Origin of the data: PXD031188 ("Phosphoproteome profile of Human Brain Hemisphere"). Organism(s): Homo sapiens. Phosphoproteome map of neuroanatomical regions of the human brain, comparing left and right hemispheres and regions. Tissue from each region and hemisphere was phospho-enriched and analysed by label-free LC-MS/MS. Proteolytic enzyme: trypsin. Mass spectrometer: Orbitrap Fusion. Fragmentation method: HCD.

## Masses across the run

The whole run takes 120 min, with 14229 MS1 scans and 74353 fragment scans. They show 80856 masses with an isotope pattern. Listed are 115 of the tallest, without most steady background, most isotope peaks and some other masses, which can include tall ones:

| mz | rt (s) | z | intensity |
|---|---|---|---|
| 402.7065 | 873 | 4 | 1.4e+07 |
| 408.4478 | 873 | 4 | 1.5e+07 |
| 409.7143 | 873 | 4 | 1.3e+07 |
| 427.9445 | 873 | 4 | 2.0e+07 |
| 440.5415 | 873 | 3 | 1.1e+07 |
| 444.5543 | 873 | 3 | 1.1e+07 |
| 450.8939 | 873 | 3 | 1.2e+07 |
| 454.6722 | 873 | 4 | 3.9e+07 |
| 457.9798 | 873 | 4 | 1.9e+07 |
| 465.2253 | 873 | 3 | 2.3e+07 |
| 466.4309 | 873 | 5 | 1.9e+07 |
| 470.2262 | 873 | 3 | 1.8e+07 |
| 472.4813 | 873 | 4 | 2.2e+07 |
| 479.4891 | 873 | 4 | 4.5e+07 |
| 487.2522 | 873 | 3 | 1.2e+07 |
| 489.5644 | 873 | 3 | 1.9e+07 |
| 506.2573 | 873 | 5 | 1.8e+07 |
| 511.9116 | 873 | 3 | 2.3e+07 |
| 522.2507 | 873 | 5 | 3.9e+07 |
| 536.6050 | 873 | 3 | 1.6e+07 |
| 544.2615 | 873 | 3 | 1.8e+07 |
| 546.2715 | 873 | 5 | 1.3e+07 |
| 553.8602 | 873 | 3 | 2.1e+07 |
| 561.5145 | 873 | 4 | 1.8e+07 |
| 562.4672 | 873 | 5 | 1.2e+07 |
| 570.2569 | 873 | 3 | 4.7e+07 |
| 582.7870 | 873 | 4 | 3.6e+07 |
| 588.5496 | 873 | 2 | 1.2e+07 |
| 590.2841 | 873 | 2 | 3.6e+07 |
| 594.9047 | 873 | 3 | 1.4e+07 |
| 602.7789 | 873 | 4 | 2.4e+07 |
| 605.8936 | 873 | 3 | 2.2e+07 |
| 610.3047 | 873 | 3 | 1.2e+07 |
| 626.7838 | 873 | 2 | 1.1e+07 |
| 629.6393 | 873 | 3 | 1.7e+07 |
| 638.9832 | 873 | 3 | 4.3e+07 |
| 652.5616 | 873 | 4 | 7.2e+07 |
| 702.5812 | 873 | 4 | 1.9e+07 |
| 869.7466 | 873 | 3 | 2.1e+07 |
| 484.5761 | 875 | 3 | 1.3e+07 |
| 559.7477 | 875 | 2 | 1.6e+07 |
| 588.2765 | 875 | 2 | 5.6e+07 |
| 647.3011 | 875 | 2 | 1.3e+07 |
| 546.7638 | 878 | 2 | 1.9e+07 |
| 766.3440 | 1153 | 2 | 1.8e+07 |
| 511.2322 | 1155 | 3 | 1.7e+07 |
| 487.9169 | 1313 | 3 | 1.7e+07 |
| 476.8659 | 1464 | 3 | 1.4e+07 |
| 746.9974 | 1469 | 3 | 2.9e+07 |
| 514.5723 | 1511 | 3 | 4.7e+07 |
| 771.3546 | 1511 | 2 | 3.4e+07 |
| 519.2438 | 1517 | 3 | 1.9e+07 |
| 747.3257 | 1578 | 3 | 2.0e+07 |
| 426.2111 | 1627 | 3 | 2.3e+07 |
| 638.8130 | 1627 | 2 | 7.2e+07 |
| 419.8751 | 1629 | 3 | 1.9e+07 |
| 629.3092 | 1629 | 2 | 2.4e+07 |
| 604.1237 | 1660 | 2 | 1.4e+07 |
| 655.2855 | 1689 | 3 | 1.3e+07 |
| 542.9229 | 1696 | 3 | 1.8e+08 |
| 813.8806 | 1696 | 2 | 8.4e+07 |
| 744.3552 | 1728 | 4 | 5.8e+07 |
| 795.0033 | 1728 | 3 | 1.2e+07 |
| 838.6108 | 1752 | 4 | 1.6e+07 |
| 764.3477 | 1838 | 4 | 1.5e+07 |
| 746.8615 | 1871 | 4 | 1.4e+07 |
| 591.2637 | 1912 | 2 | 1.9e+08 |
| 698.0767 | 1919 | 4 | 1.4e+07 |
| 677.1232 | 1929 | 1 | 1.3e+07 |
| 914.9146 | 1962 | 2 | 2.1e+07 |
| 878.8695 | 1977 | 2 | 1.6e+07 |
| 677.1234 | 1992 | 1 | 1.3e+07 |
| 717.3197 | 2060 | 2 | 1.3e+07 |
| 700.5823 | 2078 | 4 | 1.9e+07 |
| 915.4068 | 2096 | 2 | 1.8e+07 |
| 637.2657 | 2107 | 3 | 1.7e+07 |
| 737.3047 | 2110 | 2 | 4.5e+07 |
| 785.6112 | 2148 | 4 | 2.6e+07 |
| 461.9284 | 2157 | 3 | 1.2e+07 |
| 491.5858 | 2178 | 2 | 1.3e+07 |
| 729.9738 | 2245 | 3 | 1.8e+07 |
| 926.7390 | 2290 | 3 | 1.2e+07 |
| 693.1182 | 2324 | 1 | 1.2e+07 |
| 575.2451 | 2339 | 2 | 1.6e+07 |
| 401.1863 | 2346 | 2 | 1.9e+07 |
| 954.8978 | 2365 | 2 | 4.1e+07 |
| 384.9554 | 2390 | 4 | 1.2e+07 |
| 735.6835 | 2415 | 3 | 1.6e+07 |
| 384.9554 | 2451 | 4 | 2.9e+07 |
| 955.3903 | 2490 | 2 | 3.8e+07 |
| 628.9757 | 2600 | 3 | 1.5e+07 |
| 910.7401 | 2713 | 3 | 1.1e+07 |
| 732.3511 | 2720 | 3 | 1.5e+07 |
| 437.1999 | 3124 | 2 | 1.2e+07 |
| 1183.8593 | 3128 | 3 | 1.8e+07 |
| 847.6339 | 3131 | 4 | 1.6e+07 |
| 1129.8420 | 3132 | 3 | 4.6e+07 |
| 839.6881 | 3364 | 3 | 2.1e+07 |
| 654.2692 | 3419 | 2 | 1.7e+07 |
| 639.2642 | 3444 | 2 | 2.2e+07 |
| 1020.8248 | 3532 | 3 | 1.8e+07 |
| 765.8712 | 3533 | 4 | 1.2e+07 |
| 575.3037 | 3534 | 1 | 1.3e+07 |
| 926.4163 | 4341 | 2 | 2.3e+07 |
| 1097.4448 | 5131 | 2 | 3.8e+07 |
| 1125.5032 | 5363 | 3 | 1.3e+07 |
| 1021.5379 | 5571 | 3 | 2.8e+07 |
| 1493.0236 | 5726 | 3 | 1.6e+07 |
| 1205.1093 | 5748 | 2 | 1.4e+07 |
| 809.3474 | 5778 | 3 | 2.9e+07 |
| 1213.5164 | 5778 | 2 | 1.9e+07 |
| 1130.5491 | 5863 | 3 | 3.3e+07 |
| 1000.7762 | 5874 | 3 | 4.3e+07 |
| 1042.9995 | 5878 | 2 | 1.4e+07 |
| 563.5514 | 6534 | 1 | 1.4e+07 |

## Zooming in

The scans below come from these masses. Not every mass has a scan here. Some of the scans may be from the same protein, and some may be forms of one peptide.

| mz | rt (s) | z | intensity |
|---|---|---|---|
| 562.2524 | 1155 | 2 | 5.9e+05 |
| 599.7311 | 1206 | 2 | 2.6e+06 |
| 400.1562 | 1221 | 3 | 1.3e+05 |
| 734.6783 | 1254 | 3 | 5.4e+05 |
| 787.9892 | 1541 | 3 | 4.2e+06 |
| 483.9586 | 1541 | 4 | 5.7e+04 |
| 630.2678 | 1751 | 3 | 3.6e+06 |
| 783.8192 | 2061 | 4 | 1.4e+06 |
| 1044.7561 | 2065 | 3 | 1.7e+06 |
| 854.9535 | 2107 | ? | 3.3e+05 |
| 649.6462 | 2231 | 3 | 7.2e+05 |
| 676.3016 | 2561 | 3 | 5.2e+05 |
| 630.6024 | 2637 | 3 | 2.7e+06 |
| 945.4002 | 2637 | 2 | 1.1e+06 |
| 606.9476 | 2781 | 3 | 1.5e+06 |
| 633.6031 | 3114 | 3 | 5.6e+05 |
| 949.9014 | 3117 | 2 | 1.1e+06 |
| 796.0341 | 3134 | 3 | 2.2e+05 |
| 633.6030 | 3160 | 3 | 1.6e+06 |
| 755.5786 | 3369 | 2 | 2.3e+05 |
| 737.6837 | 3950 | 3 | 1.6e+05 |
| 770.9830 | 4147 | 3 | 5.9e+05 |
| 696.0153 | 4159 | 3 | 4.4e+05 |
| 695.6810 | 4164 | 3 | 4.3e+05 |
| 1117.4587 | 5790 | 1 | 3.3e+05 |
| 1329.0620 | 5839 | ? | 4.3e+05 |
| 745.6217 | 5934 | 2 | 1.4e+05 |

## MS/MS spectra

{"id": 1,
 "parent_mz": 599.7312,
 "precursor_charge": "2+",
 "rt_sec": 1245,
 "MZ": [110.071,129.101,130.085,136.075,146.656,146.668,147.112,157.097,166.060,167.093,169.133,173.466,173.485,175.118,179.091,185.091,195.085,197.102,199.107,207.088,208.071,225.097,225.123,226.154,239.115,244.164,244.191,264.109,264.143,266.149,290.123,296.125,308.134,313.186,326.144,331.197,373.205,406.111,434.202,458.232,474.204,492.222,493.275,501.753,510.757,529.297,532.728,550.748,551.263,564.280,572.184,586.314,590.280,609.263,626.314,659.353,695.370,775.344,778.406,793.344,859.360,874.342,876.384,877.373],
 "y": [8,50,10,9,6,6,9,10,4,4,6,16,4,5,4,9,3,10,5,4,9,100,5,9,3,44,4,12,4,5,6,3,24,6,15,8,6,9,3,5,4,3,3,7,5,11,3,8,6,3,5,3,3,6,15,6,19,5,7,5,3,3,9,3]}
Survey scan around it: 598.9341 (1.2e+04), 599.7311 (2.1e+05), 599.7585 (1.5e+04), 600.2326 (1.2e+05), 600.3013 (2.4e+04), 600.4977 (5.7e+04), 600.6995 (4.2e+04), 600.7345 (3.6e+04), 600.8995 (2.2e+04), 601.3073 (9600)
Peptide call: SHT(+79.97)PSPTS(+79.97)PK (confidence 45%); else SHT(+79.97)PS(+79.97)PTSPK (confidence 45%); else SHT(+79.97)PSPT(+79.97)SPK (confidence 5%)
Positional isomers that this scan does not fully resolve.
From: Adenylyl cyclase-associated protein 2 (CAP2, P40123)
Fragment matches for the leading candidate: 147.112 (y1), 244.164 (y2), 609.263 (y5), 793.344 (y7), 225.097 (b2), 406.111 (b3), 129.101 (y1-H2O), 130.085 (y1-NH3), 226.154 (y2-H2O), 313.186 (y3-H3PO4), 296.125 (y5-H2O++), 695.370 (y7-H3PO4), 876.384 (y8-H3PO4), 207.088 (b2-H2O), 308.134 (b3-H3PO4), 492.222 (b5-H3PO4), 572.184 (b5-H2O), 197.102 (a2), 157.097 (int PS-CO), 185.091 (int PS), 199.107 (int PT), 110.071 (imm. H)

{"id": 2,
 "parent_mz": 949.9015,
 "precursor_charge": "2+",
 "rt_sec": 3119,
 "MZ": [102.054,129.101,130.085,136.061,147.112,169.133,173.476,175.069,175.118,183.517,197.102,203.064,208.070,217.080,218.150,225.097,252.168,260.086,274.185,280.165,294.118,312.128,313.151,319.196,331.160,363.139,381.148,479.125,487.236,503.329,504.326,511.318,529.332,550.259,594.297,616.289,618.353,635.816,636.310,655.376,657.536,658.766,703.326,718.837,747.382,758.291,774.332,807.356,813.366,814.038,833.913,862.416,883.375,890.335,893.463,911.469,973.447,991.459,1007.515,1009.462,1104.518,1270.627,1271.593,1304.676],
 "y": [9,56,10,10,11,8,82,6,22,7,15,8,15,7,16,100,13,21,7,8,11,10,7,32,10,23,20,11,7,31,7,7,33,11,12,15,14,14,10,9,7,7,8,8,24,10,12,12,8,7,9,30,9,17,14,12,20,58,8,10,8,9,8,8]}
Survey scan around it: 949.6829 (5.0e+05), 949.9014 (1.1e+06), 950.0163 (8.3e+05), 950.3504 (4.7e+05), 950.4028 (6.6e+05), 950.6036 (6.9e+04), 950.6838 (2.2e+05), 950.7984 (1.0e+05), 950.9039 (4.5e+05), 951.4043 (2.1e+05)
Peptide call: SHSS(+79.97)PSLNPDTS(+79.97)PITAK (confidence 85%); else SHSS(+79.97)PSLNPDT(+79.97)SPITAK (confidence 10%)
Positional isomers that this scan does not fully resolve.
From: PH and SEC7 domain-containing protein 3 (PSD3, Q9NYI0)
Fragment matches for the leading candidate: 147.112 (y1), 218.150 (y2), 319.196 (y3), 529.332 (y5), 1009.462 (y9), 225.097 (b2), 312.128 (b3), 479.125 (b4), 890.335 (b8), 129.101 (y1-H2O), 130.085 (y1-NH3), 511.318 (y5-H2O), 294.118 (b3-H2O), 381.148 (b4-H3PO4), 197.102 (a2)

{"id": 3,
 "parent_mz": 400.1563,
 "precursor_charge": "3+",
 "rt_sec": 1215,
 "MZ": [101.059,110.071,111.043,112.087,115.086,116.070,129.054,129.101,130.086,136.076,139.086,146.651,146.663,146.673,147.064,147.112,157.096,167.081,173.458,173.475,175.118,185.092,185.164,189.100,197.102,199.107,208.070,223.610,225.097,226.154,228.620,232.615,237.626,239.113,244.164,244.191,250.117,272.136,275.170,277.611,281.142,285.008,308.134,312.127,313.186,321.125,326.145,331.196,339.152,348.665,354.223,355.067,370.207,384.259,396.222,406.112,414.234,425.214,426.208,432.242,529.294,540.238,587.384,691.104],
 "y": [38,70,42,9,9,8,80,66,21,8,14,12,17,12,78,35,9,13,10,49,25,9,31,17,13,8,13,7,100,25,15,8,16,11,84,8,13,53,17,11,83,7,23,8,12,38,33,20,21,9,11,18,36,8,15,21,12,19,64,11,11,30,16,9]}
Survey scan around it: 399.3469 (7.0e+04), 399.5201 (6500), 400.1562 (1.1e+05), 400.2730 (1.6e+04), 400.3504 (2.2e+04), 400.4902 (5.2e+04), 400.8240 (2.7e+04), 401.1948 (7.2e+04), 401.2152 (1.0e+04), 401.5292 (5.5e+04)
Peptide call: SHT(+79.97)PS(+79.97)PTSPK (confidence 90%); else SHTPS(+79.97)PTS(+79.97)PK (confidence 5%)
Positional isomers that this scan does not fully resolve.
From: Adenylyl cyclase-associated protein 2 (CAP2, P40123)
Fragment matches for the leading candidate: 147.112 (y1), 244.164 (y2), 331.196 (y3), 432.242 (y4), 529.294 (y5), 225.097 (b2), 406.112 (b3), 129.101 (y1-H2O), 130.086 (y1-NH3), 226.154 (y2-H2O), 313.186 (y3-H2O), 157.096 (y3-H2O++), 414.234 (y4-H2O), 308.134 (b3-H3PO4), 197.102 (a2), 110.071 (imm. H)

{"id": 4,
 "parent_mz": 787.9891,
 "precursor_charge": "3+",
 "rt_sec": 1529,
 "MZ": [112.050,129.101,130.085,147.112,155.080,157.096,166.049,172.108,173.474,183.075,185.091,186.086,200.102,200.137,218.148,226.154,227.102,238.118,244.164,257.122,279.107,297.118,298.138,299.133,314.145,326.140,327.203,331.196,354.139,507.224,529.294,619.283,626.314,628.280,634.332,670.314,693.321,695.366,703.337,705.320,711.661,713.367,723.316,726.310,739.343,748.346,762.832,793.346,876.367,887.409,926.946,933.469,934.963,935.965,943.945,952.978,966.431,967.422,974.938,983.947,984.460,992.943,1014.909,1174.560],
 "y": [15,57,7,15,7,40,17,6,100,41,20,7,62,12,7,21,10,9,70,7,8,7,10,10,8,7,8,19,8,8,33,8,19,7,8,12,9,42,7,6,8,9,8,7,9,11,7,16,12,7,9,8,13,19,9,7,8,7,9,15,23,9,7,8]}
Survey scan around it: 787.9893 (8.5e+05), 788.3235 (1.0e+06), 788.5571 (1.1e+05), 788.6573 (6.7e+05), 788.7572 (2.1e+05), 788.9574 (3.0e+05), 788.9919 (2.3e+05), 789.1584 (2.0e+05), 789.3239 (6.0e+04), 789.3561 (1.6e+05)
Against scan 3, this peptide measures about 1163.50 Da heavier. Shared peaks include that scan's y1, y2, y3 and y5.
Peptide call: AQGGQTQS(+79.97)PTKSHT(+79.97)PS(+79.97)PTSPK (confidence 55%); else AQGGQTQS(+79.97)PTKS(+79.97)HTPS(+79.97)PTSPK (confidence 10%); else AQGGQTQSPTKS(+79.97)HT(+79.97)PS(+79.97)PTSPK (confidence 10%); else AQGGQTQSPT(+79.97)KSHT(+79.97)PS(+79.97)PTSPK (confidence 5%); else something else (confidence 20%)
Positional isomers that this scan does not fully resolve.
From: Adenylyl cyclase-associated protein 2 (CAP2, P40123), if the peptide is right
Fragment matches for the leading candidate: 147.112 (y1), 244.164 (y2), 331.196 (y3), 529.294 (y5), 793.346 (y7), 762.832 (y13++), 200.102 (b2), 257.122 (b3), 314.145 (b4), 129.101 (y1-H2O), 130.085 (y1-NH3), 226.154 (y2-H2O), 157.096 (y3-H2O++), 695.366 (y7-H3PO4), 507.224 (y9-H3PO4++), 183.075 (b2-NH3), 297.118 (b4-NH3), 172.108 (a2), 327.203 (int PTK)

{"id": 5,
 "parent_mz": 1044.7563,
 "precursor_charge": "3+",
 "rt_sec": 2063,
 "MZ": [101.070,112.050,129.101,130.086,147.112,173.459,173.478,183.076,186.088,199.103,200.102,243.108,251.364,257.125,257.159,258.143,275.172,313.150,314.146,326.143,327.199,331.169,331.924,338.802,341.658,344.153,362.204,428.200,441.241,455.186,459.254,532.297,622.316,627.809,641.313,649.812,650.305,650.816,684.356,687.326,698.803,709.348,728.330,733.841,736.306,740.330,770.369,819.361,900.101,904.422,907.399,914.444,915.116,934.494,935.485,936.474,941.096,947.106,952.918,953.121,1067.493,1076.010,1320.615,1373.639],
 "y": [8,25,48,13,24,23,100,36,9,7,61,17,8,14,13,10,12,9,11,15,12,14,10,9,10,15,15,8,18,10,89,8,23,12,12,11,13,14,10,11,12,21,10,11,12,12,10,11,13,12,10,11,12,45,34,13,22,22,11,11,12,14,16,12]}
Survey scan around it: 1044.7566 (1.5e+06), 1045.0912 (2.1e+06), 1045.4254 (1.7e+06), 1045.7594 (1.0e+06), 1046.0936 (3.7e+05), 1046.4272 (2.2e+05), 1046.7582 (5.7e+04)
Peptide call: AQGGQTQSPTKS(+79.97)HT(+79.97)PS(+79.97)PT(+79.97)SPKSYPSQK (confidence 15%); else AQGGQTQSPT(+79.97)KS(+79.97)HT(+79.97)PSPTS(+79.97)PKSYPSQK (confidence 15%); else AQGGQTQSPT(+79.97)KSHT(+79.97)PS(+79.97)PT(+79.97)SPKSYPSQK (confidence 10%); else AQGGQTQSPTKS(+79.97)HT(+79.97)PSPT(+79.97)S(+79.97)PKSYPSQK (confidence 10%); else something else (confidence 50%)
Positional isomers that this scan does not fully resolve.
From: Adenylyl cyclase-associated protein 2 (CAP2, P40123), if the peptide is right
Fragment matches for the leading candidate: 147.112 (y1), 275.172 (y2), 362.204 (y3), 459.254 (y4), 622.316 (y5), 709.348 (y6), 934.494 (y8), 650.305 (y11++), 200.102 (b2), 257.125 (b3), 314.146 (b4), 129.101 (y1-H2O), 130.086 (y1-NH3), 257.159 (y2-H2O), 258.143 (y2-NH3), 441.241 (y4-H2O), 183.076 (b2-NH3), 740.330 (b8-H2O), 1067.493 (b11-NH3), 736.306 (b14-H3PO4++), 243.108 (int QGG), 313.150 (int QSP), 327.199 (int PTK), 344.153 (int GGQT), 101.070 (imm. Q)

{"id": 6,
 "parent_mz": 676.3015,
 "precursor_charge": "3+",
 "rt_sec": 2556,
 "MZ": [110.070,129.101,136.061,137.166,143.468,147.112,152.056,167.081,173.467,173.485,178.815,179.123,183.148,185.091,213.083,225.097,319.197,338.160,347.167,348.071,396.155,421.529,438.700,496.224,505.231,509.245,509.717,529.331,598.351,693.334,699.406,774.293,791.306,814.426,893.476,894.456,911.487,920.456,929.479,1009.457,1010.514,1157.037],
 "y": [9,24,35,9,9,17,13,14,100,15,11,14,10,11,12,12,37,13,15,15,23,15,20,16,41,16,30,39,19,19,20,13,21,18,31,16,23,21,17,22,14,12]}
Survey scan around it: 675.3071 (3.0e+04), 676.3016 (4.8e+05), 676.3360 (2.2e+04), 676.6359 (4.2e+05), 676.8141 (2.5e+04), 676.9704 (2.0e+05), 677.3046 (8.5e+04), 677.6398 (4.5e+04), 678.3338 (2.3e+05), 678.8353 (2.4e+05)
Relative to scan 2, this peptide measures about 128.09 Da heavier. Recurring here: scan 2's y1, y3, y5 and y9.
Peptide call: KSHSS(+79.97)PSLNPDTS(+79.97)PITAK (confidence 55%); else KS(+79.97)HSSPSLNPDTS(+79.97)PITAK (confidence 15%); else KSHS(+79.97)SPSLNPDTS(+79.97)PITAK (confidence 15%); else KSHSSPS(+79.97)LNPDTS(+79.97)PITAK (confidence 10%)
Positional isomers that this scan does not fully resolve.
From: PH and SEC7 domain-containing protein 3 (PSD3, Q9NYI0)
Fragment matches for the leading candidate: 147.112 (y1), 319.197 (y3), 529.331 (y5), 1009.457 (y9), 505.231 (y9++), 791.306 (b7), 396.155 (b7++), 509.717 (b9++), 129.101 (y1-H2O), 598.351 (y6-H3PO4), 699.406 (y7-H3PO4), 814.426 (y8-H3PO4), 911.487 (y9-H3PO4), 496.224 (y9-H2O++), 509.245 (b5-H3PO4), 693.334 (b7-H3PO4), 347.167 (b7-H3PO4++), 920.456 (b9-H3PO4), 167.081 (int PS-H2O), 185.091 (int PS), 225.097 (int SH), 110.070 (imm. H)

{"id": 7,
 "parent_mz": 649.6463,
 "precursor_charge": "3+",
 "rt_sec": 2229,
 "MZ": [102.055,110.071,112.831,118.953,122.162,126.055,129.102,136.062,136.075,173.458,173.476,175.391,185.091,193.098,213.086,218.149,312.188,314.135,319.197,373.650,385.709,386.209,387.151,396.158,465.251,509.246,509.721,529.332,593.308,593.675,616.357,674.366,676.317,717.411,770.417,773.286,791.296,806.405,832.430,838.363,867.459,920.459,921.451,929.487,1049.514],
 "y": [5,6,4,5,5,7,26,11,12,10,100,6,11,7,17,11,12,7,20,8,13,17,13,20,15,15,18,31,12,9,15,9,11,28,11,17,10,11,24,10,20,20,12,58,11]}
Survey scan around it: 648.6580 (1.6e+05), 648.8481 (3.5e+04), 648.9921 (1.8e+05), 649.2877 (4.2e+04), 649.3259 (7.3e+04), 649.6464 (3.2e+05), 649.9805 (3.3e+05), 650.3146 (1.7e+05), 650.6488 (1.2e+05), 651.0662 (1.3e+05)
Relative to scan 2, the neutral mass is about 48.13 Da heavier. Shared peaks include scan 2's y2, y3 and y5.
Peptide call: KSHSS(+79.97)PSLNPDTSPITAK (confidence 60%); else KSHS(+79.97)SPSLNPDTSPITAK (confidence 20%); else KS(+79.97)HSSPSLNPDTSPITAK (confidence 15%)
Positional isomers that this scan does not fully resolve.
From: PH and SEC7 domain-containing protein 3 (PSD3, Q9NYI0)
Fragment matches for the leading candidate: 218.149 (y2), 319.197 (y3), 529.332 (y5), 616.357 (y6), 717.411 (y7), 832.430 (y8), 929.487 (y9), 465.251 (y9++), 791.296 (b7), 396.158 (b7++), 509.721 (b9++), 129.102 (y1-H2O), 509.246 (b5-H3PO4), 773.286 (b7-H2O), 387.151 (b7-H2O++), 806.405 (b8-H3PO4), 920.459 (b9-H3PO4), 185.091 (int PS), 213.086 (int PD), 312.188 (int PIT), 314.135 (int PDT), 110.071 (imm. H)

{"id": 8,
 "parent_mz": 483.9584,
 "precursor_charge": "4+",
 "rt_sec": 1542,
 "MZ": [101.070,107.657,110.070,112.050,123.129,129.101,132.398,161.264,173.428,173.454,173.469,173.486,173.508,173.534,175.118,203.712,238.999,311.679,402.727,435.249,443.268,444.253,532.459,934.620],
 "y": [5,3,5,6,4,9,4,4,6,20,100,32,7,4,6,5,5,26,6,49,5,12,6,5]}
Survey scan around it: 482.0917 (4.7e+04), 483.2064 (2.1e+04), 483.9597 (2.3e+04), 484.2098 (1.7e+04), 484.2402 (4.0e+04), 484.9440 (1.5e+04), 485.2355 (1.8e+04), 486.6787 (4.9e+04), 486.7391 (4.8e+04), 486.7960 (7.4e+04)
Peptide call: no confident match

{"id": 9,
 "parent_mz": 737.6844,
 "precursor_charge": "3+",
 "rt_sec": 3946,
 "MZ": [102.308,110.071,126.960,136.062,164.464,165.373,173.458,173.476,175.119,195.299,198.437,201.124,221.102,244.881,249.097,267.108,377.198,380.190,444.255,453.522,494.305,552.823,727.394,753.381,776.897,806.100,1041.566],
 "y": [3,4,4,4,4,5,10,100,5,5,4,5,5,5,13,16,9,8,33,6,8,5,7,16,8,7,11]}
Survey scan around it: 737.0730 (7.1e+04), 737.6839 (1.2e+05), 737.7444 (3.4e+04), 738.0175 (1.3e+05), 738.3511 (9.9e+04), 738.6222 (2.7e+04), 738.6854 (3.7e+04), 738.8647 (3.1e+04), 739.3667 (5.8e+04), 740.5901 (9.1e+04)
Peptide call: EHLLS(+79.97)PPRS(+79.97)PALPPDPTAR (confidence 90%)
From: Protein shisa-7 (SHISA7, A6NL88)
Fragment matches: 175.119 (y1), 444.255 (y4), 753.381 (y7), 377.198 (y7++), 267.108 (b2), 380.190 (b3), 727.394 (y14-H3PO4++), 249.097 (b2-H2O), 110.071 (imm. H)

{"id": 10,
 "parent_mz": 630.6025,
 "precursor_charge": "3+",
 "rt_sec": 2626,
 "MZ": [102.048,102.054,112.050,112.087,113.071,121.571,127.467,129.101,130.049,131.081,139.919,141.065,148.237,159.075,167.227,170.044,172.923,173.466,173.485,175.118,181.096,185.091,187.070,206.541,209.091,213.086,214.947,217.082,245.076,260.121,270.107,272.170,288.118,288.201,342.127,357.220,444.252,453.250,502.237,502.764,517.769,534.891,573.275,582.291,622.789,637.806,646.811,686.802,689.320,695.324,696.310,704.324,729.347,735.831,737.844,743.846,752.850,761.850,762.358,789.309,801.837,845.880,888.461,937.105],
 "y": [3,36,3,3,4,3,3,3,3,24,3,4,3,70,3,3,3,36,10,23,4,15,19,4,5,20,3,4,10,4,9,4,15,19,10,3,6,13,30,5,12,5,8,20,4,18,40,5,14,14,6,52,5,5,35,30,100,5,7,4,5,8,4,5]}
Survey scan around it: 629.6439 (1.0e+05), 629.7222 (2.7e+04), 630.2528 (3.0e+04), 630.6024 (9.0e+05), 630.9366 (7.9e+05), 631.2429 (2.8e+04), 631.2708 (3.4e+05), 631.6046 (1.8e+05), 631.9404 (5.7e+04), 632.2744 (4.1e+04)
Peptide call: TGEPDEEEGTFRSS(+79.97)IR (confidence 75%); else TGEPDEEEGTFRS(+79.97)SIR (confidence 20%)
Positional isomers that this scan does not fully resolve.
From: Phospholemman (FXYD1, O00168)
Fragment matches for the leading candidate: 175.118 (y1), 288.201 (y2), 502.237 (y8++), 801.837 (y13++), 534.891 (y13+++), 159.075 (b2), 288.118 (b3), 357.220 (y3-H3PO4), 444.252 (y4-H3PO4), 453.250 (y8-H3PO4++), 517.769 (y9-H3PO4++), 582.291 (y10-H3PO4++), 646.811 (y11-H3PO4++), 704.324 (y12-H3PO4++), 752.850 (y13-H3PO4++), 845.880 (y15-H3PO4++), 141.065 (b2-H2O), 270.107 (b3-H2O), 131.081 (a2), 260.121 (a3), 185.091 (int PD-CO), 187.070 (int GE), 213.086 (int PD), 217.082 (int DE-CO), 245.076 (int DE), 342.127 (int EPD), 102.054 (imm. E), 112.087 (imm. R-NH3)

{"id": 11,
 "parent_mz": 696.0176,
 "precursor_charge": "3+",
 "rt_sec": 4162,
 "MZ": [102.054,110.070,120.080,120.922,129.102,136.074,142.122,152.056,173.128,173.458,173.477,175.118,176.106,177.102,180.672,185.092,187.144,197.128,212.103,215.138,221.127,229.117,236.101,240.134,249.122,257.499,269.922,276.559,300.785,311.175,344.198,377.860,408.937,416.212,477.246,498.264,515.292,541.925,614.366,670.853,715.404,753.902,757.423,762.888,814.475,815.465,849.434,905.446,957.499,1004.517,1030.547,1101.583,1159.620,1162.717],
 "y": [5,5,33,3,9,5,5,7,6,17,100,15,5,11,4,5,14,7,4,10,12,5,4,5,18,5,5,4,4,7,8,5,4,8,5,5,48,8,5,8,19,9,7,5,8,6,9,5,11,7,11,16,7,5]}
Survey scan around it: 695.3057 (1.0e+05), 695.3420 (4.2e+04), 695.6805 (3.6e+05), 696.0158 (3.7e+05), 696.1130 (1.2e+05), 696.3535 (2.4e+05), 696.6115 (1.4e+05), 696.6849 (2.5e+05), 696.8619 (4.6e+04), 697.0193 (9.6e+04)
Peptide call: ITFTPSS(+79.97)GIASEVTVPKDR with an M+1 precursor (confidence 65%); else ITFTPS(+79.97)SGIASEVTVPKDR with an M+1 precursor (confidence 15%); else ITFT(+79.97)PSSGIASEVTVPKDR with an M+1 precursor (confidence 15%)
Positional isomers that this scan does not fully resolve.
From: Tenascin-R (TNR, Q92752)
Fragment matches for the leading candidate: 175.118 (y1), 515.292 (y4), 715.404 (y6), 814.475 (y7), 1030.547 (y9), 1101.583 (y10), 215.138 (b2), 498.264 (y4-NH3), 670.853 (y13-H3PO4++), 197.128 (b2-H2O), 344.198 (b3-H2O), 957.499 (b10-H3PO4), 187.144 (a2), 102.054 (imm. E), 120.080 (imm. F)

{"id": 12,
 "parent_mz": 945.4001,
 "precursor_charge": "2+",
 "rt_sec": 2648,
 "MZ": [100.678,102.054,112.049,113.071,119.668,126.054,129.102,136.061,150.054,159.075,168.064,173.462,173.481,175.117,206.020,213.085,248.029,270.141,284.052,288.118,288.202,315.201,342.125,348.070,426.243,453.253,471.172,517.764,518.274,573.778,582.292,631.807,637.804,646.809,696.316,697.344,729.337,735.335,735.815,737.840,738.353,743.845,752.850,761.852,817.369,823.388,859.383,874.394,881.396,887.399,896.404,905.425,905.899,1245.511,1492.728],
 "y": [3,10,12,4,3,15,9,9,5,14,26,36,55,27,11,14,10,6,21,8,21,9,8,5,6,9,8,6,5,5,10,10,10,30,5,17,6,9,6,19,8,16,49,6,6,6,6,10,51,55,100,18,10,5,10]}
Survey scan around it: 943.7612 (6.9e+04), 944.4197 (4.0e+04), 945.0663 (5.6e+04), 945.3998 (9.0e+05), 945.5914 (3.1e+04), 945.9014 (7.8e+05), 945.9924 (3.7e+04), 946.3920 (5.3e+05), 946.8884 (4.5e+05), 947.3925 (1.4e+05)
Peptide call: TGEPDEEEGTFRSS(+79.97)IR (confidence 65%); else TGEPDEEEGTFRS(+79.97)SIR (confidence 25%); else TGEPDEEEGT(+79.97)FRSSIR (confidence 10%)
Positional isomers that this scan does not fully resolve.
From: Phospholemman (FXYD1, O00168)
Fragment matches for the leading candidate: 175.117 (y1), 288.202 (y2), 159.075 (b2), 288.118 (b3), 453.253 (y8-H3PO4++), 517.764 (y9-H3PO4++), 582.292 (y10-H3PO4++), 646.809 (y11-H3PO4++), 752.850 (y13-H3PO4++), 817.369 (y14-H3PO4++), 896.404 (parent-H3PO4++), 471.172 (int EPDE), 102.054 (imm. E)

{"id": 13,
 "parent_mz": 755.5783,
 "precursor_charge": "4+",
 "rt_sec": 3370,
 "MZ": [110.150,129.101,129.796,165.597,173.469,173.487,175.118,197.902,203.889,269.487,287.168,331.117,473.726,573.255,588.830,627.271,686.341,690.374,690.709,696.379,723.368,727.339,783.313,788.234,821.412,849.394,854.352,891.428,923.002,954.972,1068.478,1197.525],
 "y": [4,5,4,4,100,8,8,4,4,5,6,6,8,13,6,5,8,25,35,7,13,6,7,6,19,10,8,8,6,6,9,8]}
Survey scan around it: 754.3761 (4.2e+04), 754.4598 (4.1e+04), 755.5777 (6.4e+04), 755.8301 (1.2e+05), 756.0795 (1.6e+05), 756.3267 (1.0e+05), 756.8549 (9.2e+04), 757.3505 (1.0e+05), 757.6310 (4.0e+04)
Peptide call: ASDSGPSSSSSSSSS(+79.97)PPRTPFPYITC(+57.02)HR (confidence 15%); else AS(+79.97)DSGPSSSSSSSSSPPRTPFPYITC(+57.02)HR (confidence 10%); else ASDS(+79.97)GPSSSSSSSSSPPRTPFPYITC(+57.02)HR (confidence 5%); else something else (confidence 70%)
Positional isomers that this scan does not fully resolve.
From: Isoform 3 of Drebrin (DBN1, Q16643-3), if the peptide is right
Fragment matches for the leading candidate: 175.118 (y1), 573.255 (y4), 686.341 (y5), 849.394 (y6), 473.726 (y7++), 821.412 (y13++)

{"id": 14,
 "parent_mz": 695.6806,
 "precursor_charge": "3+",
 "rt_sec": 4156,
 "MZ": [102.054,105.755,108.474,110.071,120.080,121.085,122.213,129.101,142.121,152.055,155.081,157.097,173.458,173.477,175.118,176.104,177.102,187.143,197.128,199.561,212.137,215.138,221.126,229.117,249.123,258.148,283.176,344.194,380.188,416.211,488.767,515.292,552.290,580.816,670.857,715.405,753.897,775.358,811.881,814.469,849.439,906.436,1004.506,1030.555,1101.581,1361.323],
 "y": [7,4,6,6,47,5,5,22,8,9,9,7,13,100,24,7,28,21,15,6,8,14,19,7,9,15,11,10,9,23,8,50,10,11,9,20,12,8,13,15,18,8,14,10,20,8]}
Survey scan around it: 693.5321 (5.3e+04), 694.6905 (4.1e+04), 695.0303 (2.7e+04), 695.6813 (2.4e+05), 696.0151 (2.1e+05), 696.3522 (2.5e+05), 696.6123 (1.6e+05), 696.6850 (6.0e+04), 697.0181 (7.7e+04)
Peptide call: ITFTPSS(+79.97)GIASEVTVPKDR (confidence 90%); else ITFTPS(+79.97)SGIASEVTVPKDR (confidence 5%)
Positional isomers that this scan does not fully resolve.
From: Tenascin-R (TNR, Q92752)
Fragment matches for the leading candidate: 175.118 (y1), 515.292 (y4), 258.148 (y4++), 715.405 (y6), 814.469 (y7), 1030.555 (y9), 1101.581 (y10), 811.881 (y15++), 215.138 (b2), 670.857 (y13-H3PO4++), 197.128 (b2-H2O), 344.194 (b3-H2O), 187.143 (a2), 102.054 (imm. E), 120.080 (imm. F), 121.085 (imm. F M+1)

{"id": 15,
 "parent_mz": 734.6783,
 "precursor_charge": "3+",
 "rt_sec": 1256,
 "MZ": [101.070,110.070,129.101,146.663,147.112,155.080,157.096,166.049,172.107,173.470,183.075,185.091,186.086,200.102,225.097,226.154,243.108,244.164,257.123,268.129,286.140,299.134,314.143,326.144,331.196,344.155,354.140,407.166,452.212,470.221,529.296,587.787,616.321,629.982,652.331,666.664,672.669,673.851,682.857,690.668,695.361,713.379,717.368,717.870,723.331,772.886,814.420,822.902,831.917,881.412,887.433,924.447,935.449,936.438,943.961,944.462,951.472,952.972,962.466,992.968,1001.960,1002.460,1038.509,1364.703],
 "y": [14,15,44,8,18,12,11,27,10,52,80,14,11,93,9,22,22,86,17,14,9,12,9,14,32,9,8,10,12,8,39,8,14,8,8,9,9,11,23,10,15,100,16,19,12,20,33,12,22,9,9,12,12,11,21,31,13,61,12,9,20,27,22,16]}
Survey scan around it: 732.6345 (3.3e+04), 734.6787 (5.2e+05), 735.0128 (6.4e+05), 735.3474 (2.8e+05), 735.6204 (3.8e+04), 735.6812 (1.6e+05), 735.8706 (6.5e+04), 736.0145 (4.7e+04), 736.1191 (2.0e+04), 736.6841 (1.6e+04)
Compared with scan 3, the neutral mass is about 1003.57 Da heavier. Shared peaks include that scan's y1, y2, y3 and y5.
Peptide call: AQGGQTQS(+79.97)PTKSHTPSPTSPK (confidence 98%)
From: Adenylyl cyclase-associated protein 2 (CAP2, P40123)
Fragment matches: 147.112 (y1), 244.164 (y2), 331.196 (y3), 529.296 (y5), 616.321 (y6), 713.379 (y7), 814.420 (y8), 1038.509 (y10), 1364.703 (y13), 682.857 (y13++), 1001.960 (y19++), 200.102 (b2), 257.123 (b3), 314.143 (b4), 129.101 (y1-H2O), 226.154 (y2-H2O), 157.096 (y3-H2O++), 695.361 (y7-H2O), 673.851 (y13-H2O++), 717.368 (y14-H3PO4++), 831.917 (y16-H3PO4++), 952.972 (y19-H3PO4++), 183.075 (b2-NH3), 887.433 (b18-H3PO4++), 172.107 (a2), 185.091 (int PS), 186.086 (int QG), 225.097 (int SH), 243.108 (int QGG), 268.129 (int TPS-H2O), 286.140 (int TPS), 326.144 (int SHT), 344.155 (int GGQT), 470.221 (int PSPTS), 101.070 (imm. Q), 110.070 (imm. H), 717.870 (y14-H3PO4++ M+1), 1002.460 (y19++ M+1)

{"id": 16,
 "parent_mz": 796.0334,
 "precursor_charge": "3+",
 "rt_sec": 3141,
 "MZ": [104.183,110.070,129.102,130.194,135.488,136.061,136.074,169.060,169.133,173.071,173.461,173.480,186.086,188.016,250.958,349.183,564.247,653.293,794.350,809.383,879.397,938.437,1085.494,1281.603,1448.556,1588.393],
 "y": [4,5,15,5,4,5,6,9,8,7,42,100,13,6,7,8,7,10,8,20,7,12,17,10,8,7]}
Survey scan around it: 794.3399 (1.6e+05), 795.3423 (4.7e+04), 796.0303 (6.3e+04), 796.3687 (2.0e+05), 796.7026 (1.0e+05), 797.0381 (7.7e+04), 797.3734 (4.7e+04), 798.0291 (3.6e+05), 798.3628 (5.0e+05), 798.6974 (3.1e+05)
Peptide call: GQSTGKGPPQS(+79.97)PVFEGVYNNSR (confidence 65%); else GQS(+79.97)TGKGPPQSPVFEGVYNNSR (confidence 15%); else GQST(+79.97)GKGPPQSPVFEGVYNNSR (confidence 5%)
Positional isomers that this scan does not fully resolve.
From: Ataxin-2-like protein (ATXN2L, Q8WWM7)
Fragment matches for the leading candidate: 653.293 (y5), 809.383 (y7), 938.437 (y8), 1085.494 (y9), 1281.603 (y11), 186.086 (b2), 169.060 (b2-NH3), 136.074 (imm. Y)

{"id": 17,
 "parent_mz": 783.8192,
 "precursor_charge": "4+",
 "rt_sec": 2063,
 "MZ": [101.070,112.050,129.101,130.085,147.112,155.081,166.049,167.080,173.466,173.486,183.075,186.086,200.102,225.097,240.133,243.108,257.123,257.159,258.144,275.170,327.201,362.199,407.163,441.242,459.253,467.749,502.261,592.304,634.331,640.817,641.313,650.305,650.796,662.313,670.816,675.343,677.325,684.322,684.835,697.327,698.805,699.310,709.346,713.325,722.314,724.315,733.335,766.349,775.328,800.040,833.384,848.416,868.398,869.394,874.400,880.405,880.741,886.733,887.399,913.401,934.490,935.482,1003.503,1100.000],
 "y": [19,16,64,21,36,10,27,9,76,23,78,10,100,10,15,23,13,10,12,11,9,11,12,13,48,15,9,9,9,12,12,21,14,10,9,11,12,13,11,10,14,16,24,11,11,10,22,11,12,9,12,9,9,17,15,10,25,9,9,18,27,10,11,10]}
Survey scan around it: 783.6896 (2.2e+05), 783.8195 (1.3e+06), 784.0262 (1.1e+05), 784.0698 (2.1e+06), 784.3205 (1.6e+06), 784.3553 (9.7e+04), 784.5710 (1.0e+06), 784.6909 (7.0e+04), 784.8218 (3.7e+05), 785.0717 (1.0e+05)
Peptide call: AQGGQT(+79.97)QS(+79.97)PTKSHTPSPT(+79.97)S(+79.97)PKSYPSQK (confidence 40%); else AQGGQTQS(+79.97)PT(+79.97)KSHTPSPT(+79.97)S(+79.97)PKSYPSQK (confidence 25%); else AQGGQT(+79.97)QS(+79.97)PTKSHTPS(+79.97)PT(+79.97)SPKSYPSQK (confidence 10%); else AQGGQT(+79.97)QS(+79.97)PT(+79.97)KSHTPSPTS(+79.97)PKSYPSQK (confidence 5%); else something else (confidence 20%)
Positional isomers that this scan does not fully resolve.
From: Adenylyl cyclase-associated protein 2 (CAP2, P40123), if the peptide is right
Fragment matches for the leading candidate: 147.112 (y1), 275.170 (y2), 362.199 (y3), 459.253 (y4), 709.346 (y6), 934.490 (y8), 467.749 (y8++), 200.102 (b2), 257.123 (b3), 129.101 (y1-H2O), 130.085 (y1-NH3), 257.159 (y2-H2O), 258.144 (y2-NH3), 441.242 (y4-H2O), 1003.503 (y9-H3PO4), 502.261 (y9-H3PO4++), 733.335 (y13-H3PO4++), 183.075 (b2-NH3), 243.108 (int QGG), 327.201 (int PTK), 101.070 (imm. Q)

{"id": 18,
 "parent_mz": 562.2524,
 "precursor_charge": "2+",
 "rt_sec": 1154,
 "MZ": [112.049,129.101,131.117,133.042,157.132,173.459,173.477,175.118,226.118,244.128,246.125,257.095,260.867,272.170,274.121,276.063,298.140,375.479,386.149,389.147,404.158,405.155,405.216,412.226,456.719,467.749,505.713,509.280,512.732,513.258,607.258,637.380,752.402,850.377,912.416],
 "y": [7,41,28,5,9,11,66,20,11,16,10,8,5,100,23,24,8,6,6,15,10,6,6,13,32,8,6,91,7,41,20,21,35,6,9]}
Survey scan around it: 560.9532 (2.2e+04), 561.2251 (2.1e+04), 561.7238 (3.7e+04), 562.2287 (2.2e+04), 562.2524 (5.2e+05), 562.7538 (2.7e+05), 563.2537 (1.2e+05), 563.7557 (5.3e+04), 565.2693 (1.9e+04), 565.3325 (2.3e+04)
Peptide call: LC(+57.02)DKPAS(+79.97)PR (confidence 99%)
From: Disks large homolog 2 (DLG2, Q15700)
Fragment matches: 175.118 (y1), 272.170 (y2), 607.258 (y5), 850.377 (y7), 274.121 (b2), 389.147 (b3), 412.226 (y4-H3PO4), 509.280 (y5-H3PO4), 637.380 (y6-H3PO4), 752.402 (y7-H3PO4), 456.719 (y8-H3PO4++), 246.125 (a2), 513.258 (parent-H3PO4++), 244.128 (int DK), 276.063 (int C(+57.02)D), 404.158 (int C(+57.02)DK), 133.042 (imm. C(cam))

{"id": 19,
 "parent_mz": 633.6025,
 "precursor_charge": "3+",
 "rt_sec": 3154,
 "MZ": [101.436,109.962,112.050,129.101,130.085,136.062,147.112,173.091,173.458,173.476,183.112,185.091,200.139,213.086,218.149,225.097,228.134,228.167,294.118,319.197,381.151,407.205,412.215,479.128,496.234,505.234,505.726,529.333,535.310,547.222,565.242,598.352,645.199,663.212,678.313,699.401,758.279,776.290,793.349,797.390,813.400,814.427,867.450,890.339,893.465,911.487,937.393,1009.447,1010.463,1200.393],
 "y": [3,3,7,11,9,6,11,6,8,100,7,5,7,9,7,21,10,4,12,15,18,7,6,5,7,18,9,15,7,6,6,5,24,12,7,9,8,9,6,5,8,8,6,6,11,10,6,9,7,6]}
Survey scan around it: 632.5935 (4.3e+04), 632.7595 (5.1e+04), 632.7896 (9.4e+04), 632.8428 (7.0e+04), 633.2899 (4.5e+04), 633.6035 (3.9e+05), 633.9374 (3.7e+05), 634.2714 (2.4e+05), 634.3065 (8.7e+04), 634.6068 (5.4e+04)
The same neutral mass as scan 2, at another charge. A modification may sit on another residue here, which would move the fragments between the two sites. The peaks in common include that scan's b2, b4, b8, y1, y2, y3, y5 and y9.
Peptide call: SHS(+79.97)SPSLNPDTS(+79.97)PITAK (confidence 55%); else SHSS(+79.97)PSLNPDTS(+79.97)PITAK (confidence 40%)
Positional isomers that this scan does not fully resolve.
From: PH and SEC7 domain-containing protein 3 (PSD3, Q9NYI0)
Fragment matches for the leading candidate: 147.112 (y1), 218.149 (y2), 319.197 (y3), 529.333 (y5), 797.390 (y7), 1009.447 (y9), 505.234 (y9++), 225.097 (b2), 479.128 (b4), 663.212 (b6), 776.290 (b7), 890.339 (b8), 129.101 (y1-H2O), 130.085 (y1-NH3), 200.139 (y2-H2O), 598.352 (y6-H3PO4), 699.401 (y7-H3PO4), 814.427 (y8-H3PO4), 911.487 (y9-H3PO4), 496.234 (y9-H2O++), 294.118 (b3-H3PO4), 381.151 (b4-H3PO4), 565.242 (b6-H3PO4), 645.199 (b6-H2O), 678.313 (b7-H3PO4), 758.279 (b7-H2O), 173.091 (int TA), 185.091 (int SP), 213.086 (int PD), 228.134 (int LN), 412.215 (int PSLN)

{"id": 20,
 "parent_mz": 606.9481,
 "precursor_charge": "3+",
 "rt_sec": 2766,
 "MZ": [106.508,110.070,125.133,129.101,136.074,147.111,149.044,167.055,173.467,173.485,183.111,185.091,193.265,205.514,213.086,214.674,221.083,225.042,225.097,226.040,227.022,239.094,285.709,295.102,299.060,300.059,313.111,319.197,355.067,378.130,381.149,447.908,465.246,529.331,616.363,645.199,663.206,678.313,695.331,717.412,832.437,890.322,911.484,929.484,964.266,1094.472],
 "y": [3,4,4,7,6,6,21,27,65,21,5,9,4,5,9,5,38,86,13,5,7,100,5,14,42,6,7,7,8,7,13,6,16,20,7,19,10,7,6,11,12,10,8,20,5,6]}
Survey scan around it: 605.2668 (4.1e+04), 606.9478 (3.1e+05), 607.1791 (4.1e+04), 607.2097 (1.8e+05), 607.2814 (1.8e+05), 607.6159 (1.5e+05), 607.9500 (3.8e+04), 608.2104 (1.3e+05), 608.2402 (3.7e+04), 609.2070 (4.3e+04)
Relative to scan 2, this peptide measures about 79.97 Da lighter. Recurring here: scan 2's b2, b8, y1, y3 and y5. Moved by the same mass: scan 2's y9 to 929.484.
Peptide call: SHSS(+79.97)PSLNPDTSPITAK (confidence 75%); else SHS(+79.97)SPSLNPDTSPITAK (confidence 20%)
Positional isomers that this scan does not fully resolve.
From: PH and SEC7 domain-containing protein 3 (PSD3, Q9NYI0)
Fragment matches for the leading candidate: 147.111 (y1), 319.197 (y3), 529.331 (y5), 616.363 (y6), 717.412 (y7), 832.437 (y8), 929.484 (y9), 465.246 (y9++), 225.097 (b2), 663.206 (b6), 890.322 (b8), 129.101 (y1-H2O), 911.484 (y9-H2O), 381.149 (b4-H3PO4), 645.199 (b6-H2O), 678.313 (b7-H3PO4), 110.070 (imm. H)

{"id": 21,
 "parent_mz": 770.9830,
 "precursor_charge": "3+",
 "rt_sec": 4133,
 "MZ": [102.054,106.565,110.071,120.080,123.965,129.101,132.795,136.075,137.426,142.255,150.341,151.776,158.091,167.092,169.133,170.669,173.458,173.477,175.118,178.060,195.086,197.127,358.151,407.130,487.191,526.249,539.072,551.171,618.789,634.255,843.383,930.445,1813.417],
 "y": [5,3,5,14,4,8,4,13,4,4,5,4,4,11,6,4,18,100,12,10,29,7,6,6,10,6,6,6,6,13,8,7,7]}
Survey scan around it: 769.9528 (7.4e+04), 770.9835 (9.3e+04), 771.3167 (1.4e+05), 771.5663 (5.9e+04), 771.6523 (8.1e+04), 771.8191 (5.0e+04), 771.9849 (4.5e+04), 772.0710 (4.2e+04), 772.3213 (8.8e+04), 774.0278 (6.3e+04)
Peptide call: GHYEFPVVDDLS(+79.97)S(+79.97)GDTKER (confidence 40%); else GHYEFPVVDDLS(+79.97)SGDT(+79.97)KER (confidence 25%); else GHYEFPVVDDLSS(+79.97)GDT(+79.97)KER (confidence 25%)
Positional isomers that this scan does not fully resolve.
From: UPF0606 protein KIAA1549 (KIAA1549, Q9HCM3)
Fragment matches for the leading candidate: 175.118 (y1), 195.086 (b2), 358.151 (b3), 487.191 (b4), 634.255 (b5), 158.091 (y1-NH3), 167.092 (a2), 526.249 (int PVVDD), 102.054 (imm. E), 110.071 (imm. H), 120.080 (imm. F), 136.075 (imm. Y)

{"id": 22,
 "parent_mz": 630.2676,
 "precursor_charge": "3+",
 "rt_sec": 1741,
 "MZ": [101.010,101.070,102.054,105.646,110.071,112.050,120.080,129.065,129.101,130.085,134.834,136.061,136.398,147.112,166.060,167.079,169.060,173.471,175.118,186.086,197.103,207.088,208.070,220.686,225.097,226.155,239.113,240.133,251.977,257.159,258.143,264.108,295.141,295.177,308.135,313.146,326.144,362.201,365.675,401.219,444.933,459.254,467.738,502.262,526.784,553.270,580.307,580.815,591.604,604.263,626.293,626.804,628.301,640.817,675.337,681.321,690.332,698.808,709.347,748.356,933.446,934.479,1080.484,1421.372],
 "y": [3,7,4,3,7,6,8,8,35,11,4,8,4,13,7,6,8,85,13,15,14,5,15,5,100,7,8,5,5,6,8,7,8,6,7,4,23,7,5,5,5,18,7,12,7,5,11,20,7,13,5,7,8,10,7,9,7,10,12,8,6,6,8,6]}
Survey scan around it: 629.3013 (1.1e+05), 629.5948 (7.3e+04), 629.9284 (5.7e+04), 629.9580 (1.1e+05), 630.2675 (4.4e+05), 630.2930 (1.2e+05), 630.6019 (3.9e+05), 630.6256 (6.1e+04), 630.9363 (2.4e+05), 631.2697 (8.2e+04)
Peptide call: SHTPS(+79.97)PTS(+79.97)PKSYPSQK (confidence 80%); else SHTPSPT(+79.97)S(+79.97)PKSYPSQK (confidence 15%)
Positional isomers that this scan does not fully resolve.
From: Adenylyl cyclase-associated protein 2 (CAP2, P40123)
Fragment matches for the leading candidate: 147.112 (y1), 362.201 (y3), 459.254 (y4), 709.347 (y6), 225.097 (b2), 326.144 (b3), 129.101 (y1-H2O), 130.085 (y1-NH3), 257.159 (y2-H2O), 258.143 (y2-NH3), 502.262 (y9-H3PO4++), 207.088 (b2-H2O), 308.135 (b3-H2O), 295.141 (b6-H3PO4++), 197.103 (a2), 101.070 (imm. Q), 110.071 (imm. H)

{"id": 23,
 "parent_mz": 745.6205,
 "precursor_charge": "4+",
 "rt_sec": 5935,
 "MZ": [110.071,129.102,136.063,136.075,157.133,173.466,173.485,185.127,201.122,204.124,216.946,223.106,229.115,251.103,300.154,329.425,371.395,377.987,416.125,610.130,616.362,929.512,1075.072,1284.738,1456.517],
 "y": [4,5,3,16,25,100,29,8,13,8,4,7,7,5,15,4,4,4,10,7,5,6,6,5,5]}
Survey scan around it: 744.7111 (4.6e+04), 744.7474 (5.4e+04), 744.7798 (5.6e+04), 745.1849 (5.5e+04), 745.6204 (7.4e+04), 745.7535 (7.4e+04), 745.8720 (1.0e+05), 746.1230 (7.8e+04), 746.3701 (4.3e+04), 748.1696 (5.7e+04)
Peptide call: ALDIYS(+79.97)AVDDASHEKELIEALQEVLK (confidence 20%); else ALDIYSAVDDAS(+79.97)HEKELIEALQEVLK (confidence 20%); else ALDIY(+79.97)SAVDDASHEKELIEALQEVLK (confidence 15%); else something else (confidence 45%)
Positional isomers that this scan does not fully resolve.
From: Cocaine- and amphetamine-regulated transcript protein (CARTPT, Q16568), if the peptide is right
Fragment matches for the leading candidate: 616.362 (y5), 929.512 (y8), 1284.738 (y11), 185.127 (b2), 300.154 (b3), 129.102 (y1-H2O), 1075.072 (y19-NH3++), 157.133 (a2), 110.071 (imm. H), 136.075 (imm. Y)

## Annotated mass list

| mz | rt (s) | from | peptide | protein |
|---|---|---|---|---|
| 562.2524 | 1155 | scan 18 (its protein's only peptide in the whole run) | LC(+57.02)DKPAS(+79.97)PR | DLG2 (rests on one peptide) |
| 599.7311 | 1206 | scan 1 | SHT(+79.97)PSPTS(+79.97)PK (site uncertain) | CAP2 |
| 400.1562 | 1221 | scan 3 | SHT(+79.97)PS(+79.97)PTSPK (site uncertain) | CAP2 |
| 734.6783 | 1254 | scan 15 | AQGGQTQS(+79.97)PTKSHTPSPTSPK | CAP2 |
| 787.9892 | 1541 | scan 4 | AQGGQTQS(+79.97)PTKSHT(+79.97)PS(+79.97)PTSPK (uncertain) | CAP2, if the peptide is right |
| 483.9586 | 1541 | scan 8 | unassigned | - |
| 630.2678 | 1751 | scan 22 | SHTPS(+79.97)PTS(+79.97)PKSYPSQK (site uncertain) | CAP2 |
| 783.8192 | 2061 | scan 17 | AQGGQT(+79.97)QS(+79.97)PTKSHTPSPT(+79.97)S(+79.97)PKSYPSQK (only a guess) | CAP2, if the peptide is right |
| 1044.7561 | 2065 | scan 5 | AQGGQTQSPTKS(+79.97)HT(+79.97)PS(+79.97)PT(+79.97)SPKSYPSQK (only a guess) | CAP2, if the peptide is right |
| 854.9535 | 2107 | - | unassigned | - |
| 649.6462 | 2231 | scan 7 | KSHSS(+79.97)PSLNPDTSPITAK (site uncertain) | PSD3 |
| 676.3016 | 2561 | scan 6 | KSHSS(+79.97)PSLNPDTS(+79.97)PITAK (site uncertain) | PSD3 |
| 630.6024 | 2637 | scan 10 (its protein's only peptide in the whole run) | TGEPDEEEGTFRSS(+79.97)IR (site uncertain) | FXYD1 (rests on one peptide) |
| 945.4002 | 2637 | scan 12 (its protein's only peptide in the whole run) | TGEPDEEEGTFRSS(+79.97)IR (site uncertain) | FXYD1 (rests on one peptide) |
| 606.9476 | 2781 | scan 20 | SHSS(+79.97)PSLNPDTSPITAK (site uncertain) | PSD3 |
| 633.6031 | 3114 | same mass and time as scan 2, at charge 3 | SHSS(+79.97)PSLNPDTS(+79.97)PITAK (site uncertain) | PSD3 |
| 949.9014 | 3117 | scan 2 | SHSS(+79.97)PSLNPDTS(+79.97)PITAK (site uncertain) | PSD3 |
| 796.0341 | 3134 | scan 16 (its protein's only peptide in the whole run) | GQSTGKGPPQS(+79.97)PVFEGVYNNSR (site uncertain) | ATXN2L (rests on one peptide) |
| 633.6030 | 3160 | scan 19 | SHS(+79.97)SPSLNPDTS(+79.97)PITAK (site uncertain) | PSD3 |
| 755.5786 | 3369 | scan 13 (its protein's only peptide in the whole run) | ASDSGPSSSSSSSSS(+79.97)PPRTPFPYITC(+57.02)HR (only a guess) | DBN1, if the peptide is right (rests on one peptide) |
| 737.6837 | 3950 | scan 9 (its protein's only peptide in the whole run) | EHLLS(+79.97)PPRS(+79.97)PALPPDPTAR | SHISA7 (rests on one peptide) |
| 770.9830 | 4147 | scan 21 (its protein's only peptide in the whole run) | GHYEFPVVDDLS(+79.97)S(+79.97)GDTKER (site uncertain) | KIAA1549 (rests on one peptide) |
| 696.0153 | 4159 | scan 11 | ITFTPSS(+79.97)GIASEVTVPKDR with an M+1 precursor (site uncertain) | TNR |
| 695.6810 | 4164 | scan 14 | ITFTPSS(+79.97)GIASEVTVPKDR (site uncertain) | TNR |
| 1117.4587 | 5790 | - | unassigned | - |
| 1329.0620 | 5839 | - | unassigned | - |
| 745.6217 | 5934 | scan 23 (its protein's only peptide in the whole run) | ALDIYS(+79.97)AVDDASHEKELIEALQEVLK (only a guess) | CARTPT, if the peptide is right (rests on one peptide) |

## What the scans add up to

- Scans 1, 3, 15 and 22: 3 peptides of Adenylyl cyclase-associated protein 2 (CAP2, P40123). These scans cover residues 294-320 of its 477 residues. Scans 4, 5 and 17 may belong here too.
- Scans 2, 6, 7, 19 and 20: 2 peptides of PH and SEC7 domain-containing protein 3 (PSD3, Q9NYI0). These scans cover residues 1008-1025 of its 1048 residues.